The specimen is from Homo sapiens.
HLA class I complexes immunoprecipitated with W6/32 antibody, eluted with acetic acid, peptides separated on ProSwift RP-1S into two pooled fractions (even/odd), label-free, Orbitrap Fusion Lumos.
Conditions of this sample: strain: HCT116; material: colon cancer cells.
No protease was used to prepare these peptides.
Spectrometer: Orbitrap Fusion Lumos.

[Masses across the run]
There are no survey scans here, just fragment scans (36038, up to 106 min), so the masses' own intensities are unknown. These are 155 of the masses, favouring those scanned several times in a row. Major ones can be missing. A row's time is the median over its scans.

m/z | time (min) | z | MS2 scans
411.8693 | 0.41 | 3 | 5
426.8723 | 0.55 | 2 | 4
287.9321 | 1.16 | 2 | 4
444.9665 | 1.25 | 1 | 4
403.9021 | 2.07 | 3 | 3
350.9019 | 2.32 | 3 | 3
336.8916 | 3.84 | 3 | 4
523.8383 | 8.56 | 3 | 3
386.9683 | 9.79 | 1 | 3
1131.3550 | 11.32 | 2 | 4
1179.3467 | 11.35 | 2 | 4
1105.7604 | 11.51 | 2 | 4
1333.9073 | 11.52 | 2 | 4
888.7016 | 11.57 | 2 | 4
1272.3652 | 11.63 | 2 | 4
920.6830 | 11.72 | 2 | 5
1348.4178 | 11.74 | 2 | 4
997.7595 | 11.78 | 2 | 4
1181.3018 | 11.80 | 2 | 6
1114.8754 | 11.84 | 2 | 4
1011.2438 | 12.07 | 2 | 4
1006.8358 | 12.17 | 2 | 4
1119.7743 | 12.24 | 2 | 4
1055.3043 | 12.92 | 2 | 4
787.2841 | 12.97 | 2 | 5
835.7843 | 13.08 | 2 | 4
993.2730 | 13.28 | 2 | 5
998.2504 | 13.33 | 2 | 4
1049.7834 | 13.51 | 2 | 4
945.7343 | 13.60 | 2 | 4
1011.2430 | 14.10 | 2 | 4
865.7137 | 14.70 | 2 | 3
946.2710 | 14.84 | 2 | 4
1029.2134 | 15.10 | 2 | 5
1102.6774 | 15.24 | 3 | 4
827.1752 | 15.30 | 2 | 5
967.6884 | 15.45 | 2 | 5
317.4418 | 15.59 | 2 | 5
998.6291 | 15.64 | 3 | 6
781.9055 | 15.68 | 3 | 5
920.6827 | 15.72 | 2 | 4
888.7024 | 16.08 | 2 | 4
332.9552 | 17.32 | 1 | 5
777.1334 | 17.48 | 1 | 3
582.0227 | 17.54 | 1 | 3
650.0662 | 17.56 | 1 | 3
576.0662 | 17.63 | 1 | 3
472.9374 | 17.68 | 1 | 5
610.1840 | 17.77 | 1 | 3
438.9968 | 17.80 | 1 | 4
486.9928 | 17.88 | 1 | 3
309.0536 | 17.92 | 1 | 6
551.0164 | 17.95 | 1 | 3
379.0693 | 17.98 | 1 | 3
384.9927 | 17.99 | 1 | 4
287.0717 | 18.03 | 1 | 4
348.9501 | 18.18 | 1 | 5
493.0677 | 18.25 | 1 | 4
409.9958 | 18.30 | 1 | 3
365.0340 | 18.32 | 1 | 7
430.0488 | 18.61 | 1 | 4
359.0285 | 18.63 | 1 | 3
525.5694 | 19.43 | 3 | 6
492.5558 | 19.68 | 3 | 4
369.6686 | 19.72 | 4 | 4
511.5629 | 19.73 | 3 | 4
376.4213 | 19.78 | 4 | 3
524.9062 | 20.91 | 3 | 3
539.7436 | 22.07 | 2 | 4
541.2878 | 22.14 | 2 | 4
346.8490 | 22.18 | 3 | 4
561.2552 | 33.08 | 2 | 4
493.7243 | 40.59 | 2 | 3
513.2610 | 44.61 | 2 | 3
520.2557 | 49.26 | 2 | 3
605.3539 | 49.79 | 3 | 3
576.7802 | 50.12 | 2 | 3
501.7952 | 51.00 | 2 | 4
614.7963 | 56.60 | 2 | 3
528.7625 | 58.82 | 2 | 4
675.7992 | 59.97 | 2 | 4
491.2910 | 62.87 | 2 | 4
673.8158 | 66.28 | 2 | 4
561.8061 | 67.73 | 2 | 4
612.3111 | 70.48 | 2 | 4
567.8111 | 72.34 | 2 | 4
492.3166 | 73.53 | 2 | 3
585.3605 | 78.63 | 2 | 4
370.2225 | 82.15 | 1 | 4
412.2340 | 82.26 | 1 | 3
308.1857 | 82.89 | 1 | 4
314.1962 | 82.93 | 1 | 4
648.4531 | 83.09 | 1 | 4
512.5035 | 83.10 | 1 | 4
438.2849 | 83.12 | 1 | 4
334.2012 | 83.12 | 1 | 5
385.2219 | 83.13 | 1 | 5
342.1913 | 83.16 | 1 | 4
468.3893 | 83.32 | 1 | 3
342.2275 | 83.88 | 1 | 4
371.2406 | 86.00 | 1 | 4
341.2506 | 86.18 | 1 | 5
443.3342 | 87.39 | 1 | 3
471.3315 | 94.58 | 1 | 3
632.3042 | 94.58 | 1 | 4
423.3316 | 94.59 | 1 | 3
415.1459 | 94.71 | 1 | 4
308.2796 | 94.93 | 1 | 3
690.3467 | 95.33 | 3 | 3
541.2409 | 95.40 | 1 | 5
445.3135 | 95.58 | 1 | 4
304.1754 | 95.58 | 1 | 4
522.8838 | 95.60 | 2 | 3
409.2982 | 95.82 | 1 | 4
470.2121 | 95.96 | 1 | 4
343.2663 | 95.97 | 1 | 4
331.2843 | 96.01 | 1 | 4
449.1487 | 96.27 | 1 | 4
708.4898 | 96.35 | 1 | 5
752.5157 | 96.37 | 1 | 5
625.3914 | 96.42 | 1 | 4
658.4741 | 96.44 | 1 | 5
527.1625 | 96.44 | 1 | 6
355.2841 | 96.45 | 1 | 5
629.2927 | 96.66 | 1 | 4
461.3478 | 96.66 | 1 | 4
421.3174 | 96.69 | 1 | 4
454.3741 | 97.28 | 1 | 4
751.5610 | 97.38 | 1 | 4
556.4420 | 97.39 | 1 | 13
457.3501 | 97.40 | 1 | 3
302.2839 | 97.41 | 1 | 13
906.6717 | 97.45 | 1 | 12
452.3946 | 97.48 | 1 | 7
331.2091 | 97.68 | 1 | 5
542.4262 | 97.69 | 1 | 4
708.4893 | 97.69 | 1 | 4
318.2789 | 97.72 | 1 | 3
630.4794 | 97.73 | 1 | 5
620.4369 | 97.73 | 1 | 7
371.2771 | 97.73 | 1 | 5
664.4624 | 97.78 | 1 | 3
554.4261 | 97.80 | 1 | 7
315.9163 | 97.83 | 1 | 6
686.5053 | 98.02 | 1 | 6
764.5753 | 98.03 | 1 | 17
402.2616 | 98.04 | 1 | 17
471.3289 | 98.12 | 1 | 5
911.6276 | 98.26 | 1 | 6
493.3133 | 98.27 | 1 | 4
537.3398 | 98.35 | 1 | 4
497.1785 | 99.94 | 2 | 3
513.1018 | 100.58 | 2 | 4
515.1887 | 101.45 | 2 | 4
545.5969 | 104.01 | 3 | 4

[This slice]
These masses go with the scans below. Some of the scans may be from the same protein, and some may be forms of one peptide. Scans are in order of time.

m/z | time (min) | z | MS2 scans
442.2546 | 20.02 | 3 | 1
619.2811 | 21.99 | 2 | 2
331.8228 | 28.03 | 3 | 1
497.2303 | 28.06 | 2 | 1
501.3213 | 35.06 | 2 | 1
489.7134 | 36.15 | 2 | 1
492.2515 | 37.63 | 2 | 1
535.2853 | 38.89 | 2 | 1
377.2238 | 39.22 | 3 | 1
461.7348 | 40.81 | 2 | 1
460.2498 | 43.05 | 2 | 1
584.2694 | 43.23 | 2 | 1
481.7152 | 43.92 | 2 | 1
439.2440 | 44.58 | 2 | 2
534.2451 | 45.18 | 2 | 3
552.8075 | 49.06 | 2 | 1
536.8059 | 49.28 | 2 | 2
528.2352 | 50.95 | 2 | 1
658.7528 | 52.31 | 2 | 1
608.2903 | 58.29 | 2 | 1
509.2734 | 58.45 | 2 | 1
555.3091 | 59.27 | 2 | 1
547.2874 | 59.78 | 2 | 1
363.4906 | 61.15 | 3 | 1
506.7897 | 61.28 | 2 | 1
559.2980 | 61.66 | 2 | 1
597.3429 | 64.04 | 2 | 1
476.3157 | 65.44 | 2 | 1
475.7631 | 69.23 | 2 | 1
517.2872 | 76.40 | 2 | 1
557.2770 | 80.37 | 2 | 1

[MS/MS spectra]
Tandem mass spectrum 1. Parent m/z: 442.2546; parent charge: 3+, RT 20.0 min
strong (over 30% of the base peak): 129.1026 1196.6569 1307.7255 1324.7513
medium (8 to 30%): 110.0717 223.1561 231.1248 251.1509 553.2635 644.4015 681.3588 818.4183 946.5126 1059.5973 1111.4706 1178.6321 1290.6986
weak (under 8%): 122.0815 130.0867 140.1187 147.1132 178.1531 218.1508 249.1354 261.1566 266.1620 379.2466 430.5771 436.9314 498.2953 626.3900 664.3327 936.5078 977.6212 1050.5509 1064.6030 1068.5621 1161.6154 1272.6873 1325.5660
Ion assignments: y1 147.11 | y2 261.16 | y4 553.26 | y5 681.36 | y6 818.42 | y7 946.51 | y8 1059.60 | y9 1196.66 | b2 266.16 | b3 379.25 | b5 644.40 | b8 1064.60 | y1-H2O 129.10 | y1-NH3 130.09 | y5-NH3 664.33 | b2-NH3 249.14 | b5-H2O 626.39 | b9-NH3 1161.62 | precursor 1324.75 | internal HI-CO 223.16 | internal HI 251.15 | immonium H 110.07
Best candidate: KHIKHKYENK [secure]
Protein: Cytochrome b-c1 complex subunit 9 (UQCR10, Q9UDW1)

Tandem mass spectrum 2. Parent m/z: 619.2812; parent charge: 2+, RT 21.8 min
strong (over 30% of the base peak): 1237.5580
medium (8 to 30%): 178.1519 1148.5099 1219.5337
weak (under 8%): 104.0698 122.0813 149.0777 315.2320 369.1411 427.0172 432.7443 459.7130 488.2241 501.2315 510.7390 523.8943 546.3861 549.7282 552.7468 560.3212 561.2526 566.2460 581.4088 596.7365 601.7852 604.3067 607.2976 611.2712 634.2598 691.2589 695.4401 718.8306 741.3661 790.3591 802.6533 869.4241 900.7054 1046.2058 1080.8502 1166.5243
Ion assignments: y5 604.31 | y6 741.37 | y7 869.42 | b3 369.14 | b5 634.26 | b6 790.36 | b7 2+ 459.71 | b9 1148.51 | b8-H2O 2+ 501.23 | b9-NH3 2+ 566.25 | precursor 1237.56
Best candidate: [Gln->pyro-Glu]-QEQQHRQTEA [secure]
Protein: Kinesin-like protein KIF18A (KIF18A, Q8NI77)

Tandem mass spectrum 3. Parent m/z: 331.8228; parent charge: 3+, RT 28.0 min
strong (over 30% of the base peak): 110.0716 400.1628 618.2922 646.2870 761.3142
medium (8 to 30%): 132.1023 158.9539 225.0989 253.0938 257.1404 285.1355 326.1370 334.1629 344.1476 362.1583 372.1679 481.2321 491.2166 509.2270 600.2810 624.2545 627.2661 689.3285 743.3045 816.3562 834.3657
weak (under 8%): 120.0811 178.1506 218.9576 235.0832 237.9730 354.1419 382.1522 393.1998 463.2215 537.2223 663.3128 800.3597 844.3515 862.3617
Ion assignments: y1 132.10 | b2 225.10 | b3 362.16 | b4 509.23 | b5 646.29 | b6 761.31 | b7 862.36 | b3-H2O 344.15 | b4-H2O 491.22 | b6-H2O 743.30 | b7-H2O 844.35 | a3 334.16 | a4 481.23 | a5 618.29 | a7 834.37 | internal HD 253.09 | internal HF-CO 257.14 | internal HF 285.14 | internal HDT 354.14 | internal SHF 372.17 | internal FHD 400.16 | internal HFHD 537.22 | immonium H 110.07 | immonium F 120.08
Best candidate: HSHFHDTL [secure]
Protein: Zinc transporter ZIP6 (SLC39A6, Q13433)

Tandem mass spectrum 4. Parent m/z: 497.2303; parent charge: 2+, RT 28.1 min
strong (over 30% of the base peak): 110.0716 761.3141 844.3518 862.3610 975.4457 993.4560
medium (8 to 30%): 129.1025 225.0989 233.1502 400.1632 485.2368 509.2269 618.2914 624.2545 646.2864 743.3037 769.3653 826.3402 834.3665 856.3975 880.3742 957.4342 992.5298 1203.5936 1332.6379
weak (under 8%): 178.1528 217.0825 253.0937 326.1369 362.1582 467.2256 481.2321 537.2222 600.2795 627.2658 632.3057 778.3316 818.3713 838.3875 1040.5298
The same neutral mass as scan 3, at another charge and at about the same time. Shared peaks include scan 3's b2, b3, b4, b5, b6 and b7.
Ion assignments: y2 233.15 | y4 485.24 | y5 632.31 | y6 769.37 | y7 856.40 | b2 225.10 | b3 362.16 | b4 509.23 | b5 646.29 | b6 761.31 | b7 862.36 | y4-H2O 467.23 | y7-H2O 838.39 | b6-H2O 743.30 | b7-H2O 844.35 | a4 481.23 | a5 618.29 | a7 834.37 | precursor 993.46 | internal DT 217.08 | internal HD 253.09 | internal FHD 400.16 | internal HFHD 537.22 | immonium H 110.07
Best candidate: HSHFHDTL [secure]
Protein: Zinc transporter ZIP6 (SLC39A6, Q13433)

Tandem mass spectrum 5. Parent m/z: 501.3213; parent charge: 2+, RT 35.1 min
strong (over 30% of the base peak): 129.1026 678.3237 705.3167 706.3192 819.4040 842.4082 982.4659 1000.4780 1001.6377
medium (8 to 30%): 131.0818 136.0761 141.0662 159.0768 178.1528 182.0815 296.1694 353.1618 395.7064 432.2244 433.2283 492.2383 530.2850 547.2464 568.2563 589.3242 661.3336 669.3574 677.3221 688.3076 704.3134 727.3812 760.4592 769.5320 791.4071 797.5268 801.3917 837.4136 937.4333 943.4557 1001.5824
Ion assignments: y7 760.46 | b7 797.53 | a7 769.53 | precursor 1001.64
Best candidate: KLVKSQISV [probable]
Protein: Nucleolar protein 11 (NOL11, Q9H8H0)

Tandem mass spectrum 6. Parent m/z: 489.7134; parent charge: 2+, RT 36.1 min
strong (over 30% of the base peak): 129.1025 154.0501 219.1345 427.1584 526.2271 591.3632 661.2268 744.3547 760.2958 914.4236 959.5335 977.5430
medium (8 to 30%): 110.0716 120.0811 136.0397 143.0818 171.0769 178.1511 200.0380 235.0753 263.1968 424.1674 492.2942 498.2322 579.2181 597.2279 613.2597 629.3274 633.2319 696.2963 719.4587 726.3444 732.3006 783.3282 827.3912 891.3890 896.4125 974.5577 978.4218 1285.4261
Ion assignments: y2 219.13 | y6 629.33 | y7 744.35 | y8 891.39 | b2 235.08 | b6 661.23 | b7 760.30 | b8 2+ 424.17 | y7-H2O 726.34 | y8-CH4SO 827.39 | b2-CH4SO 171.08 | b6-CH4SO 597.23 | b7-CH4SO 696.30 | b8-CH4SO 783.33 | a6 633.23 | a7 732.30 | precursor 978.42 | internal DSSH 427.16 | immonium H 110.07
Best candidate: SM[Oxidation]DSSHVSL [secure]
Protein: Proliferating cell nuclear antigen (PCNA, P12004)

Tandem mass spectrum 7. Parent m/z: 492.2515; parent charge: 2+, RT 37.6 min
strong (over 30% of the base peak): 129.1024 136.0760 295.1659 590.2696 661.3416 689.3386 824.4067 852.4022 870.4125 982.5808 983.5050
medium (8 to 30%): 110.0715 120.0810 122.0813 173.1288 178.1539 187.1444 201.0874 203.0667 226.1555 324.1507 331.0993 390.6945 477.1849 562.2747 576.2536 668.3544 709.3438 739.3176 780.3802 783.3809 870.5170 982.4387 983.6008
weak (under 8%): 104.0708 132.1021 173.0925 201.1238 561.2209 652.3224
Ion assignments: y1 132.10 | y2 295.17 | y5 668.35 | y6 783.38 | y7 870.41 | b2 201.12 | b5 590.27 | b6 689.34 | b7 852.40 | a2 173.13 | a5 562.27 | a6 661.34 | a7 824.41 | internal SD 203.07 | internal SDHH 477.18 | immonium H 110.07 | immonium Y 136.08
Best candidate: LSDHHVYL [secure]
Protein: Fructose-bisphosphate aldolase C (ALDOC, P09972)

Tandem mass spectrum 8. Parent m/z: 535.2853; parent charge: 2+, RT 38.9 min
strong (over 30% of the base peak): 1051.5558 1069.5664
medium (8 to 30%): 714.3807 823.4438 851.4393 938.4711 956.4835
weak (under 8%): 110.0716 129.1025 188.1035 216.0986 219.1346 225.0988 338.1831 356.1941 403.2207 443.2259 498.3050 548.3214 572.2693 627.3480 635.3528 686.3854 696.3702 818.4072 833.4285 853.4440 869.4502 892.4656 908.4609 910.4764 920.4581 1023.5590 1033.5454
Ion assignments: y2 219.13 | y3 356.19 | y4 443.23 | y5 572.27 | b4 498.31 | b5 627.35 | b6 714.38 | b7 851.44 | b8 938.47 | y3-H2O 338.18 | b6-H2O 696.37 | b7-H2O 833.43 | b8-H2O 920.46 | a6 686.39 | a7 823.44 | a8 910.48 | precursor 1069.57 | immonium H 110.07
Best candidate: RILDESHSI [secure]
Protein: Chromodomain-helicase-DNA-binding protein 8 (CHD8, Q9HCK8)

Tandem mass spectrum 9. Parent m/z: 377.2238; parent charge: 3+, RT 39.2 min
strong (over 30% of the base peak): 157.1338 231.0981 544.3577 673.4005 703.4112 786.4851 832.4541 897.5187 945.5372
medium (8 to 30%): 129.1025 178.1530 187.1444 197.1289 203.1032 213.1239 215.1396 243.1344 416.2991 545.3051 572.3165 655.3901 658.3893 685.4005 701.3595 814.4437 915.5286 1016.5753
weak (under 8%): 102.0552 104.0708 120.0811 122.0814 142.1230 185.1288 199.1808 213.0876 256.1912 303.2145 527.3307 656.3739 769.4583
Ion assignments: y2 303.21 | y3 416.30 | y4 544.36 | y5 673.40 | y6 786.49 | y7 915.53 | y8 1016.58 | b2 215.14 | y1-H2O 129.10 | y4-NH3 527.33 | y5-H2O 655.39 | y5-NH3 656.37 | y6-NH3 769.46 | y7-H2O 897.52 | b2-H2O 197.13 | a2 187.14 | internal TE-CO 203.10 | internal TE-H2O 213.09 | internal TE 231.10 | internal EL 243.13 | immonium E 102.06
Best candidate: LTELEQLRK [secure]
Protein: Nucleoprotein TPR (TPR, P12270)

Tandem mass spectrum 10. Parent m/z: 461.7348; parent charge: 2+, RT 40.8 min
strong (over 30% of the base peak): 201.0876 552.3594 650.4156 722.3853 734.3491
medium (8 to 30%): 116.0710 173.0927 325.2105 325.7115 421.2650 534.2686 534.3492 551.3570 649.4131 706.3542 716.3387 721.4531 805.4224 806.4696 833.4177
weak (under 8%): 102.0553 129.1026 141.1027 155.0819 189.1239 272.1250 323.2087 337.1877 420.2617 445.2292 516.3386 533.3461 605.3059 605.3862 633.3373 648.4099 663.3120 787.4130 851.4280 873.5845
Ion assignments: y2 189.12 | y6 722.39 | y7 851.43 | b2 201.09 | b5 605.31 | b6 734.35 | b7 833.42 | b6-H2O 716.34 | a2 173.09 | a6 706.35 | a7 805.42 | internal ETRF 534.27 | immonium E 102.06
Best candidate: AETRFEVA [secure]
Protein: Nucleoprotein TPR (TPR, P12270)

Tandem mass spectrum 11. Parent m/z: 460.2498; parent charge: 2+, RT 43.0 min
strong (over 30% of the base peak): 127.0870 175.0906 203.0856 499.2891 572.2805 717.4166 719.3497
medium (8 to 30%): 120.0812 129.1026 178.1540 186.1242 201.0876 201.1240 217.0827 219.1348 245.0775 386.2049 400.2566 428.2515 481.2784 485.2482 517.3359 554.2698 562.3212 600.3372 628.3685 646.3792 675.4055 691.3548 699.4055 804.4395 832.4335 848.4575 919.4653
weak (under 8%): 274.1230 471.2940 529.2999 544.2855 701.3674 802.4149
Ion assignments: y2 219.13 | y5 517.34 | y6 646.38 | y7 717.42 | y8 848.46 | b2 203.09 | b3 274.12 | b7 701.37 | b8 802.41 | y2-H2O 201.12 | y6-H2O 628.37 | y7-H2O 699.41 | a2 175.09 | internal AEGK 386.20 | internal GKIT 400.26 | internal EGKI 428.25
Best candidate: AMAEGKITV [secure]
Protein: Periplakin (PPL, O60437)

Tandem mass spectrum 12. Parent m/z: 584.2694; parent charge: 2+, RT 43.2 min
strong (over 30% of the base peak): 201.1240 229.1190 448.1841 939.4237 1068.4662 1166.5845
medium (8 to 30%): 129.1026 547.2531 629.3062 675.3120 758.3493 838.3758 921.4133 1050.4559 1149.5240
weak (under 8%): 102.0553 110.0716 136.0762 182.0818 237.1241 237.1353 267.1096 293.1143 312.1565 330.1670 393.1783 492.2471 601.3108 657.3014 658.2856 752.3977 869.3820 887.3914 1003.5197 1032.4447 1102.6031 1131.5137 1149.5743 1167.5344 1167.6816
Ion assignments: y1 182.08 | y3 448.18 | y4 547.25 | y5 675.31 | y6 838.38 | y7 939.42 | y8 1068.47 | b2 229.12 | b3 330.17 | y2-H2O 293.11 | y5-H2O 657.30 | y5-NH3 658.29 | y7-H2O 921.41 | y8-H2O 1050.46 | b3-H2O 312.16 | a2 201.12 | precursor 1167.53 | internal VH 237.14 | internal HE 267.11 | internal TYQ 393.18 | internal TYQV 492.25 | immonium E 102.06 | immonium H 110.07 | immonium Y 136.08
Best candidate: VETYQVHEY [secure]
Protein: Serine/threonine-protein phosphatase 2A 55 kDa regulatory subunit B alpha isoform (PPP2R2A, P63151)

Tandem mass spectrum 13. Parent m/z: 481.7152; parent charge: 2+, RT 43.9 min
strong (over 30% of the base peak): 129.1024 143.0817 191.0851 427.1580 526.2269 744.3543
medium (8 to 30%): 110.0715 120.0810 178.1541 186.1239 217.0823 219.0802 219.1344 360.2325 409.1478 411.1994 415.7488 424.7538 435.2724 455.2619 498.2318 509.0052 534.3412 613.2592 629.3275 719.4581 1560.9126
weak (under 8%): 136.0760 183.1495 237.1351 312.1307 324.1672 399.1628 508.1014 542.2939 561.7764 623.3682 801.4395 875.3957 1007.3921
Relative to scan 6, the neutral mass is about 16.00 Da lighter. Shared peaks include scan 6's y2, y6 and y7. Shifted by that mass: scan 6's b2 to 219.08, y8 to 875.40.
Ion assignments: y2 219.13 | y4 455.26 | y5 542.29 | y6 629.33 | y7 744.35 | y8 875.40 | b2 219.08 | a2 191.09 | internal SSH 312.13 | internal SHV 324.17 | internal SSHV 411.20 | internal DSSH 427.16 | immonium H 110.07
Best candidate: SMDSSHVSL [secure]
Protein: Proliferating cell nuclear antigen (PCNA, P12004)

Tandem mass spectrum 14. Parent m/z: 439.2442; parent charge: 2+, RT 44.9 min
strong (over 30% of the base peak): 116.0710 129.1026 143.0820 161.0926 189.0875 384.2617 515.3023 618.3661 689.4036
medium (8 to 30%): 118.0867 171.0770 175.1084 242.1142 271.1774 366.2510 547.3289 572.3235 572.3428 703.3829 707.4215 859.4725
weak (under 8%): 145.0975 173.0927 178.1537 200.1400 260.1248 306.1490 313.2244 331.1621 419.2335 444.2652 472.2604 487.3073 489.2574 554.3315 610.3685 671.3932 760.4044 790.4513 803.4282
Ion assignments: y1 118.09 | y2 175.11 | y3 306.15 | y4 419.23 | y5 547.33 | y6 618.37 | y7 689.40 | y8 790.45 | b2 189.09 | b3 260.12 | b4 331.16 | b6 572.34 | b7 703.38 | b8 760.40 | b2-H2O 171.08 | b3-H2O 242.11 | b6-H2O 554.33 | a2 161.09 | internal AA 143.08 | internal TA-CO 145.10 | internal TA 173.09 | internal AK 200.14 | internal AAK 271.18 | internal AKI 313.22 | internal AAKI 384.26 | internal AKIM 444.27
Best candidate: STAAKIMGV [secure]
Protein: U4/U6 small nuclear ribonucleoprotein Prp31 (PRPF31, Q8WWY3)

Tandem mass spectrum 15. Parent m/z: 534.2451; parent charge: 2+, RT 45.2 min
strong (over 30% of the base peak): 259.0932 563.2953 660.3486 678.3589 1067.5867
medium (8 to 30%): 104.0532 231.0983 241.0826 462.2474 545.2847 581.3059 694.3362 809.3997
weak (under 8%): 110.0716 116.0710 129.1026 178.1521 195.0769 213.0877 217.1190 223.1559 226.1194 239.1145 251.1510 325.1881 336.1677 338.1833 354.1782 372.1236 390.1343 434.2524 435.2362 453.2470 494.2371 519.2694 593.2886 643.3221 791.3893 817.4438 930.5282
Ion assignments: y1 116.07 | y2 217.12 | y3 354.18 | y4 453.25 | y5 581.31 | y6 678.36 | y7 809.40 | b2 259.09 | b3 390.13 | y3-H2O 336.17 | y4-H2O 435.24 | y5-H2O 563.30 | y6-H2O 660.35 | y7-H2O 791.39 | b2-H2O 241.08 | b3-H2O 372.12 | a2 231.10 | internal PQ 226.12 | internal HT 239.11 | internal PQV 325.19 | internal VHT 338.18 | internal PQVH 462.25 | immonium M 104.05 | immonium H 110.07
Best candidate: EEMPQVHTP [secure]
Protein: DNA replication licensing factor MCM3 (MCM3, P25205)

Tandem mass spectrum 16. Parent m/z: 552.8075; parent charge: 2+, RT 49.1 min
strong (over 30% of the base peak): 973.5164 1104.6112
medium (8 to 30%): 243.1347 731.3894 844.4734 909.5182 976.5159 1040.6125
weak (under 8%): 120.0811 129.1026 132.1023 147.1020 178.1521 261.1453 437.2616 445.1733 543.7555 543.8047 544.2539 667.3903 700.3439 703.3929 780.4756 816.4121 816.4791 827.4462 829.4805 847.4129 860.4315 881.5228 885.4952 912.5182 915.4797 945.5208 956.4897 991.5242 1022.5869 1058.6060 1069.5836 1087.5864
Ion assignments: y1 132.10 | y2 261.15 | y7 829.48 | y8 976.52 | b6 731.39 | b7 844.47 | b8 973.52 | y2-H2O 243.13 | y8-CH4SO 912.52 | b6-CH4SO 667.39 | b7-CH4SO 780.48 | b7-NH3 827.45 | b8-CH4SO 909.52 | b8-NH3 956.49 | a6 703.39 | a7 816.48 | a8 945.52 | precursor-H2O 2+ 543.80 | precursor 1104.61
Best candidate: KM[Oxidation]DRALLEL [secure]
Protein: Elongation factor 2 (EEF2, P13639)

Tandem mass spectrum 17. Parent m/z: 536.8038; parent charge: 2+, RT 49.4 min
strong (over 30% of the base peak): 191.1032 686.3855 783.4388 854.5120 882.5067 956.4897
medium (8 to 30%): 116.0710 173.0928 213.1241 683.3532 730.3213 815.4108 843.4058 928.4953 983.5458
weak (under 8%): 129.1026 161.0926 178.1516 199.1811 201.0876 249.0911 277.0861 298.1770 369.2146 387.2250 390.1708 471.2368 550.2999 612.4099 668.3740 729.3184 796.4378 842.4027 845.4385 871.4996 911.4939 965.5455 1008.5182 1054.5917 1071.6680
Ion assignments: y2 191.10 | y4 387.23 | b6 686.39 | b7 783.44 | b8 882.51 | b9 983.55 | y2-H2O 173.09 | y4-H2O 369.21 | b6-H2O 668.37 | b9-H2O 965.55 | a8 854.51 | internal PVT 298.18
Best candidate: RLLSTDPVTA [probable]
Protein: AP-2 complex subunit beta (AP2B1, P63010)

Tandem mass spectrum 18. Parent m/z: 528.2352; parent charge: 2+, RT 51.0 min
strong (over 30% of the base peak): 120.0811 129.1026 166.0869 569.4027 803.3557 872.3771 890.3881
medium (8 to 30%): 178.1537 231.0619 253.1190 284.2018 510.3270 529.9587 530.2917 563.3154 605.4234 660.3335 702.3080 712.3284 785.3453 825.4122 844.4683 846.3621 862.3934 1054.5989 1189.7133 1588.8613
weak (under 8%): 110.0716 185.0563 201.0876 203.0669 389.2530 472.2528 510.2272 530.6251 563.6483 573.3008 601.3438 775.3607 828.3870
Ion assignments: y1 166.09 | y2 253.12 | y6 712.33 | y7 825.41 | b2 231.06 | b6 702.31 | b7 803.36 | b8 890.39 | b7-H2O 785.35 | b8-H2O 872.38 | a2 203.07 | a7 775.36 | a8 862.39 | internal DIRS 472.25 | immonium F 120.08
Best candidate: DDIRSDTSF [secure]
Protein: Annexin A4 (ANXA4, P09525)

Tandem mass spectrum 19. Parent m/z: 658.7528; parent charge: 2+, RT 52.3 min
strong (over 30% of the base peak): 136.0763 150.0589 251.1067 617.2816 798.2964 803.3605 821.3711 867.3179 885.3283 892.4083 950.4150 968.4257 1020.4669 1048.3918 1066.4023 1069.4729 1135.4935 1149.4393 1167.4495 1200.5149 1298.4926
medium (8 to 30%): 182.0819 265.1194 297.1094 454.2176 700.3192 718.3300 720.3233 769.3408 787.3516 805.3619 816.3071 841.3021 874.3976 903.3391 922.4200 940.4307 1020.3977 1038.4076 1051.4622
Ion assignments: no assignments
Best candidate: none found
A peptide near this m/z would explain some peaks: KVDDDFTAQDY/2 at m/z 658.79, with y1 182.08 | y2 297.11 | b6 720.32 | b7 821.37 | b8 892.41 | b9 1020.47 | b10 1135.49

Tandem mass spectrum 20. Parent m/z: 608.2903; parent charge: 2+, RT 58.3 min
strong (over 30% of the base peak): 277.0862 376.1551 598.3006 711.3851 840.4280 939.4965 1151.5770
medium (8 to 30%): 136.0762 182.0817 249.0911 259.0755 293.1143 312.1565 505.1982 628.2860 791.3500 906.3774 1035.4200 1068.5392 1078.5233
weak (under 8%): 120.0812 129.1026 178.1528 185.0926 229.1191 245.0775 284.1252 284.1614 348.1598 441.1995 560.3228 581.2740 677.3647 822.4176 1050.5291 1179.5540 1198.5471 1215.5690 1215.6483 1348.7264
Ion assignments: y1 182.08 | y4 598.30 | y5 711.39 | y6 840.43 | y7 939.50 | y8 1068.54 | b2 277.09 | b3 376.16 | b4 505.20 | y4-NH3 581.27 | y6-H2O 822.42 | y8-H2O 1050.53 | b2-H2O 259.08 | b3-CH4SO 312.16 | b4-CH4SO 441.20 | a2 249.09 | a3 348.16 | precursor 1215.57 | internal EV 229.12 | immonium Y 136.08
Best candidate: M[Oxidation]EVELPYRY [secure]
Protein: Sphingosine-1-phosphate phosphatase 1 (SGPP1, Q9BX95)

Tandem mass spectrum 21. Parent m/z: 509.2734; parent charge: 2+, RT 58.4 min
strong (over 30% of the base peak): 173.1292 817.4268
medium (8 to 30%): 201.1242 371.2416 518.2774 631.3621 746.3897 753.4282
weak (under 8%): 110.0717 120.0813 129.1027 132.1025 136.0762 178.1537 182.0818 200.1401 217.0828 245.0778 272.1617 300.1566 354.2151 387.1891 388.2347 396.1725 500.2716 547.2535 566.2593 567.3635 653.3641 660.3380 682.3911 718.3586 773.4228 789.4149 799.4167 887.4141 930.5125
Ion assignments: y3 371.24 | y4 518.28 | y5 631.36 | y6 746.39 | y7 817.43 | y8 930.51 | b2 201.12 | b3 272.16 | b4 387.19 | b5 500.27 | y3-NH3 354.22 | y5-CH4SO 567.36 | y6-CH4SO 682.39 | y7-CH4SO 753.43 | y7-H2O 799.42 | a2 173.13 | internal LAD 300.16
Best candidate: SLADLM[Oxidation]PRV [secure]
Protein: Exosome RNA helicase MTR4 (MTREX, P42285)

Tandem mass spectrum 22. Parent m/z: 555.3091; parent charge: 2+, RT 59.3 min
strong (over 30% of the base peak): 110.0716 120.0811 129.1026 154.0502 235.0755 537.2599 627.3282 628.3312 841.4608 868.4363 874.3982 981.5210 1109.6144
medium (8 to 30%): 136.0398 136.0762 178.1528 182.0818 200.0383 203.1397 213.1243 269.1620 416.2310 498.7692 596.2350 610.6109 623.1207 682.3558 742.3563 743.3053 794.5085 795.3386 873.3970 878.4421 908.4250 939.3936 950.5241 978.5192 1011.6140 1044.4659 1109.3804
Ion assignments: y2 269.16 | y6 682.36 | y7 868.44 | y8 981.52 | b7 841.46 | b8 978.52 | a8 950.52 | precursor 1109.61 | immonium H 110.07
Best candidate: KLWDINAHI [secure]
Protein: Polycomb group RING finger protein 3 (PCGF3, Q3KNV8)
Likely also present: SM[Oxidation]MDPNHFL/2 at m/z 554.23, with b2 235.08 | y3 416.23 | y5 627.33 | y6 742.36 | y7 873.40

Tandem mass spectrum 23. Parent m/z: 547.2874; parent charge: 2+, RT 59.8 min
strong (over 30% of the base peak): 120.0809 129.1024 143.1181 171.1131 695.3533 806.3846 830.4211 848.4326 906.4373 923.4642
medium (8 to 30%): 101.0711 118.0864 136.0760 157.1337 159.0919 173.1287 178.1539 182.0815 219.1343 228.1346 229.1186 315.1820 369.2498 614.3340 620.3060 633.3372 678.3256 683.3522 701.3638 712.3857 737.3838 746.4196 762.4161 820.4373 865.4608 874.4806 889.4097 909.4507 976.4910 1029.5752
Ion assignments: y1 118.09 | y6 737.38 | y7 923.46 | b2 171.11 | b5 614.33 | b6 701.36 | b7 848.43 | b8 976.49 | y2-H2O 228.13 | y2-NH3 229.12 | y7-NH3 906.44 | b6-H2O 683.35 | b7-H2O 830.42 | a2 143.12 | a7 820.44 | internal WK 315.18 | immonium Q 101.07 | immonium F 120.08 | immonium W 159.09
Best candidate: AVWKESFQV [secure]
Protein: Fanconi anemia group B protein (FANCB, Q8NB91)

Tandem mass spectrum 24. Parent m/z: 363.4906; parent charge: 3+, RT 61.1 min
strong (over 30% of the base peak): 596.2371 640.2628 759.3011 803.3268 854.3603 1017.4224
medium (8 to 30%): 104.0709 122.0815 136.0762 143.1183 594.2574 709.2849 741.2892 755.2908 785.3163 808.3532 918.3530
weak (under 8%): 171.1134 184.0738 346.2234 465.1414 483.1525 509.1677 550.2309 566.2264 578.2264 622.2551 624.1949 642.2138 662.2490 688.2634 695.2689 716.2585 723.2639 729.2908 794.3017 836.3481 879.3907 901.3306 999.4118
Ion assignments: no assignments
Best candidate: no reliable match

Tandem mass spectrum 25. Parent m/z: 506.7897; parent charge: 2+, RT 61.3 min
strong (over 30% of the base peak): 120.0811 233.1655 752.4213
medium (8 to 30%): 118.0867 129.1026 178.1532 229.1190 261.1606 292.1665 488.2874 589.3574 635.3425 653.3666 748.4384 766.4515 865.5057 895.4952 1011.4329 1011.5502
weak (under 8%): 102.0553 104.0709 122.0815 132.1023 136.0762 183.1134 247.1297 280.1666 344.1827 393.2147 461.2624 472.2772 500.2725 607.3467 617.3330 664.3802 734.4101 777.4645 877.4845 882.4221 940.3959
Ion assignments: y1 118.09 | y2 247.13 | y4 461.26 | y5 589.36 | y6 752.42 | y7 865.51 | b2 261.16 | b5 653.37 | b6 766.45 | b7 895.50 | y2-H2O 229.12 | y6-H2O 734.41 | b6-H2O 748.44 | b7-H2O 877.48 | a2 233.17 | internal YK 292.17 | internal TIE 344.18 | internal YKT 393.21 | internal KTIE 472.28 | immonium E 102.06 | immonium F 120.08 | immonium Y 136.08
Best candidate: FLYKTIEV [secure]
Protein: AP-1 complex subunit mu-2 (AP1M2, Q9Y6Q5)

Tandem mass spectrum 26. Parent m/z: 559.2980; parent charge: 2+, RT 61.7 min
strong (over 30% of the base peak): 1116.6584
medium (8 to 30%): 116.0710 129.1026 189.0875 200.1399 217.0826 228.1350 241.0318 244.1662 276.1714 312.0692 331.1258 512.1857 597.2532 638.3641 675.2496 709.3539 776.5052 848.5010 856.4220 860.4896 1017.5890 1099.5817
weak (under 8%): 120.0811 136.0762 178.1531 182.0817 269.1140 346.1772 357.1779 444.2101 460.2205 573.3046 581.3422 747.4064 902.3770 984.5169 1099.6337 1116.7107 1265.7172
Ion assignments: y1 116.07 | y2 244.17 | y6 747.41 | y7 860.49 | b5-NH3 597.25 | b6-H2O 709.35 | b7-H2O 856.42 | b8-H2O 984.52 | immonium F 120.08
Best candidate: QELNELFKP [secure]
Protein: Zinc finger CCCH domain-containing protein 15 (ZC3H15, Q8WU90)

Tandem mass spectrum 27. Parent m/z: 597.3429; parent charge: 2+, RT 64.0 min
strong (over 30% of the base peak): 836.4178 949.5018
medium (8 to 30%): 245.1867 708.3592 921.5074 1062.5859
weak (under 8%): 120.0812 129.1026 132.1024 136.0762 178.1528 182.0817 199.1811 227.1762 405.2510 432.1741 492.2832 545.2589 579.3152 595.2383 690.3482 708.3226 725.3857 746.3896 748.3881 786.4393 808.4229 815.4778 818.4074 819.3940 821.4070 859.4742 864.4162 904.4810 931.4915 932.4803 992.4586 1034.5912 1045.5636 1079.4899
Ion assignments: y1 132.10 | y2 245.19 | b3 405.25 | b4 492.28 | b5 579.32 | b6 708.36 | b7 836.42 | b8 949.50 | b9 1062.59 | y2-H2O 227.18 | b6-H2O 690.35 | b7-H2O 818.41 | b7-NH3 819.39 | b8-H2O 931.49 | b8-NH3 932.48 | b9-NH3 1045.56 | a7 808.42 | a8 921.51 | a9 1034.59 | internal SSEQ 432.17 | immonium Y 136.08
Best candidate: KLYSSEQLLI [secure]
Protein: DNA damage-inducible transcript 4 protein (DDIT4, Q9NX09)

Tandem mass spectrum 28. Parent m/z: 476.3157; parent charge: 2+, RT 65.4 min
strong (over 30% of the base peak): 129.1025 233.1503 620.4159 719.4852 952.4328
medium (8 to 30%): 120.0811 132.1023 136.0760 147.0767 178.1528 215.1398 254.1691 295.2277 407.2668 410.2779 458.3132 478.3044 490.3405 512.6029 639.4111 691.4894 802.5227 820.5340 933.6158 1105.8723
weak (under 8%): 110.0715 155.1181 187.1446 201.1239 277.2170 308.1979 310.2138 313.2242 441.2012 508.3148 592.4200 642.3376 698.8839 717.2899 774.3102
Ion assignments: y1 132.10 | y2 233.15 | y6 639.41 | b3 313.22 | b4 410.28 | b5 2+ 254.17 | b6 620.42 | b7 719.49 | b8 820.53 | y2-H2O 215.14 | b8-H2O 802.52 | a6 592.42 | a7 691.49 | internal VT 201.12 | internal PPL 308.20 | internal PLV 310.21 | internal PPLV 407.27 | internal PPLVT 508.31
Best candidate: KLAPPLVTL [secure]
Protein: AP-2 complex subunit beta (AP2B1, P63010) (or a close relative)

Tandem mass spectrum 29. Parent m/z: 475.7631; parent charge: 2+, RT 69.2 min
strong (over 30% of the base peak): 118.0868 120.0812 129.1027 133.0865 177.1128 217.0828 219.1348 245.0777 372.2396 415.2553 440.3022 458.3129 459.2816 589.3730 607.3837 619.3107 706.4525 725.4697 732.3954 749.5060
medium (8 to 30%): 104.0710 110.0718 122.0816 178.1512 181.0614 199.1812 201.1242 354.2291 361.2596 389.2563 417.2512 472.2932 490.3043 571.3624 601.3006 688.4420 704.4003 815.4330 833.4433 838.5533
Ion assignments: y1 118.09 | y2 219.13 | y5 607.38 | y6 706.45 | b2 245.08 | b5 619.31 | b6 732.40 | b7 833.44 | y2-H2O 201.12 | y5-H2O 589.37 | y6-H2O 688.44 | b5-H2O 601.30 | b7-H2O 815.43 | a2 217.08 | a6 704.40 | internal KFL 389.26 | internal KFLT 490.30 | immonium F 120.08
Best candidate: DEVKFLTV [secure]
Protein: Annexin A4 (ANXA4, P09525)

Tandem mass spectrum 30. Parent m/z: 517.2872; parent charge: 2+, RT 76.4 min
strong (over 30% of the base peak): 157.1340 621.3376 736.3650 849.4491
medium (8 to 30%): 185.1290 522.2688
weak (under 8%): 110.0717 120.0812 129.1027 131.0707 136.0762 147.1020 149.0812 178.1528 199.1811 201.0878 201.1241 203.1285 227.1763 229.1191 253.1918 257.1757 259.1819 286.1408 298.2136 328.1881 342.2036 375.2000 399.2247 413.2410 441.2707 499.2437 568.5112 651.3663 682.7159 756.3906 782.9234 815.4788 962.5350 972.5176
Ion assignments: y3 375.20 | y4 522.27 | y5 621.34 | y6 736.37 | y7 849.45 | y8 962.54 | b2 185.13 | b3 298.21 | b4 413.24 | b7 815.48 | y2-H2O 201.09 | a2 157.13 | internal LL-CO 199.18 | internal LD-CO 201.12 | internal LL 227.18 | internal LD 229.12 | internal LDV 328.19 | internal LLD 342.20 | internal LLDV 441.27 | immonium F 120.08
Best candidate: ALLDVFREA [secure]
Protein: DNA replication licensing factor MCM3 (MCM3, P25205)

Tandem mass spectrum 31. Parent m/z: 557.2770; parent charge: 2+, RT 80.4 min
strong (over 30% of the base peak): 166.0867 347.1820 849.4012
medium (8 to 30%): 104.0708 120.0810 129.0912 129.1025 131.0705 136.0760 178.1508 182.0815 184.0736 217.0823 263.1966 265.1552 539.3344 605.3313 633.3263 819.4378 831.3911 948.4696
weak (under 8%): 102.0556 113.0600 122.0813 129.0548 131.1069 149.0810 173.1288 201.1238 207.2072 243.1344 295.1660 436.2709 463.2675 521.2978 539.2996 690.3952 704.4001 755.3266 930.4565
Ion assignments: y1 166.09 | y2 265.16 | b5 633.33 | b7 849.40 | b8 948.47 | b7-H2O 831.39 | b8-H2O 930.46 | a2 217.08 | a5 605.33 | immonium E 102.06 | immonium F 120.08
Best candidate: DEKFLSEVF [probable]
Protein: Serine/threonine-protein phosphatase 4 regulatory subunit 3B (PPP4R3B, Q5MIZ7)

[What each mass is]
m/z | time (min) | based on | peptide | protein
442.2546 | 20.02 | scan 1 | KHIKHKYENK | UQCR10
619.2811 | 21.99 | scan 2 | [Gln->pyro-Glu]-QEQQHRQTEA | KIF18A
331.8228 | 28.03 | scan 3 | HSHFHDTL | SLC39A6
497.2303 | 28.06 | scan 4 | HSHFHDTL | SLC39A6
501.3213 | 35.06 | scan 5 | KLVKSQISV | NOL11
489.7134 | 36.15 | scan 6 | SM[Oxidation]DSSHVSL | PCNA
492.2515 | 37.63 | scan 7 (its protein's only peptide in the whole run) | LSDHHVYL | ALDOC (rests on one peptide)
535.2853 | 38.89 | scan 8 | RILDESHSI | CHD8
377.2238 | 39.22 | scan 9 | LTELEQLRK | TPR
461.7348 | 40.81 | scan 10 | AETRFEVA | TPR
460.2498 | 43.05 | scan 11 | AMAEGKITV | PPL
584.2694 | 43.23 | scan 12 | VETYQVHEY | PPP2R2A
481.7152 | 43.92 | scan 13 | SMDSSHVSL | PCNA
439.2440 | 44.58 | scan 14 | STAAKIMGV | PRPF31
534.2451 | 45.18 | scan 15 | EEMPQVHTP | MCM3
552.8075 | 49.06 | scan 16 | KM[Oxidation]DRALLEL | EEF2
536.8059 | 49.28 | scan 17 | RLLSTDPVTA | AP2B1
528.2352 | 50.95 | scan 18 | DDIRSDTSF | ANXA4
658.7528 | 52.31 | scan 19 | not assigned | -
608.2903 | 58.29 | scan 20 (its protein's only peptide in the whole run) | M[Oxidation]EVELPYRY | SGPP1 (rests on one peptide)
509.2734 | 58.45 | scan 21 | SLADLM[Oxidation]PRV | MTREX
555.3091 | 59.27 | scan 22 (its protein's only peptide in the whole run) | KLWDINAHI | PCGF3 (rests on one peptide)
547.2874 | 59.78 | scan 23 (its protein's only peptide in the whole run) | AVWKESFQV | FANCB (rests on one peptide)
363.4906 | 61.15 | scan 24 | not assigned | -
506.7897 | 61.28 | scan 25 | FLYKTIEV | AP1M2
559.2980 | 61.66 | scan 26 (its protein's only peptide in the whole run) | QELNELFKP | ZC3H15 (rests on one peptide)
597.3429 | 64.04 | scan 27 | KLYSSEQLLI | DDIT4
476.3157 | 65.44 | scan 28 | KLAPPLVTL | AP2B1 (or a close relative)
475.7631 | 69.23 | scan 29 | DEVKFLTV | ANXA4
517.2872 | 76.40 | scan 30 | ALLDVFREA | MCM3
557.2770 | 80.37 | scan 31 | DEKFLSEVF | PPP4R3B

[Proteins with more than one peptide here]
- Scans 9 and 10: 2 peptides of Nucleoprotein TPR (TPR, P12270). These scans cover residues 587-595 and 1210-1217 of its 2363 residues.
- Scans 15 and 30: 2 peptides of DNA replication licensing factor MCM3 (MCM3, P25205). These scans cover residues 715-723 and 750-758 of its 808 residues.
- Scans 17 and 28: 2 peptides of AP-2 complex subunit beta (AP2B1, P63010). These scans cover residues 283-291 and 528-537 of its 937 residues. 1 of the peptides could also come from a close relative.
- Scans 18 and 29: 2 peptides of Annexin A4 (ANXA4, P09525). These scans cover residues 138-146 and 189-196 of its 319 residues.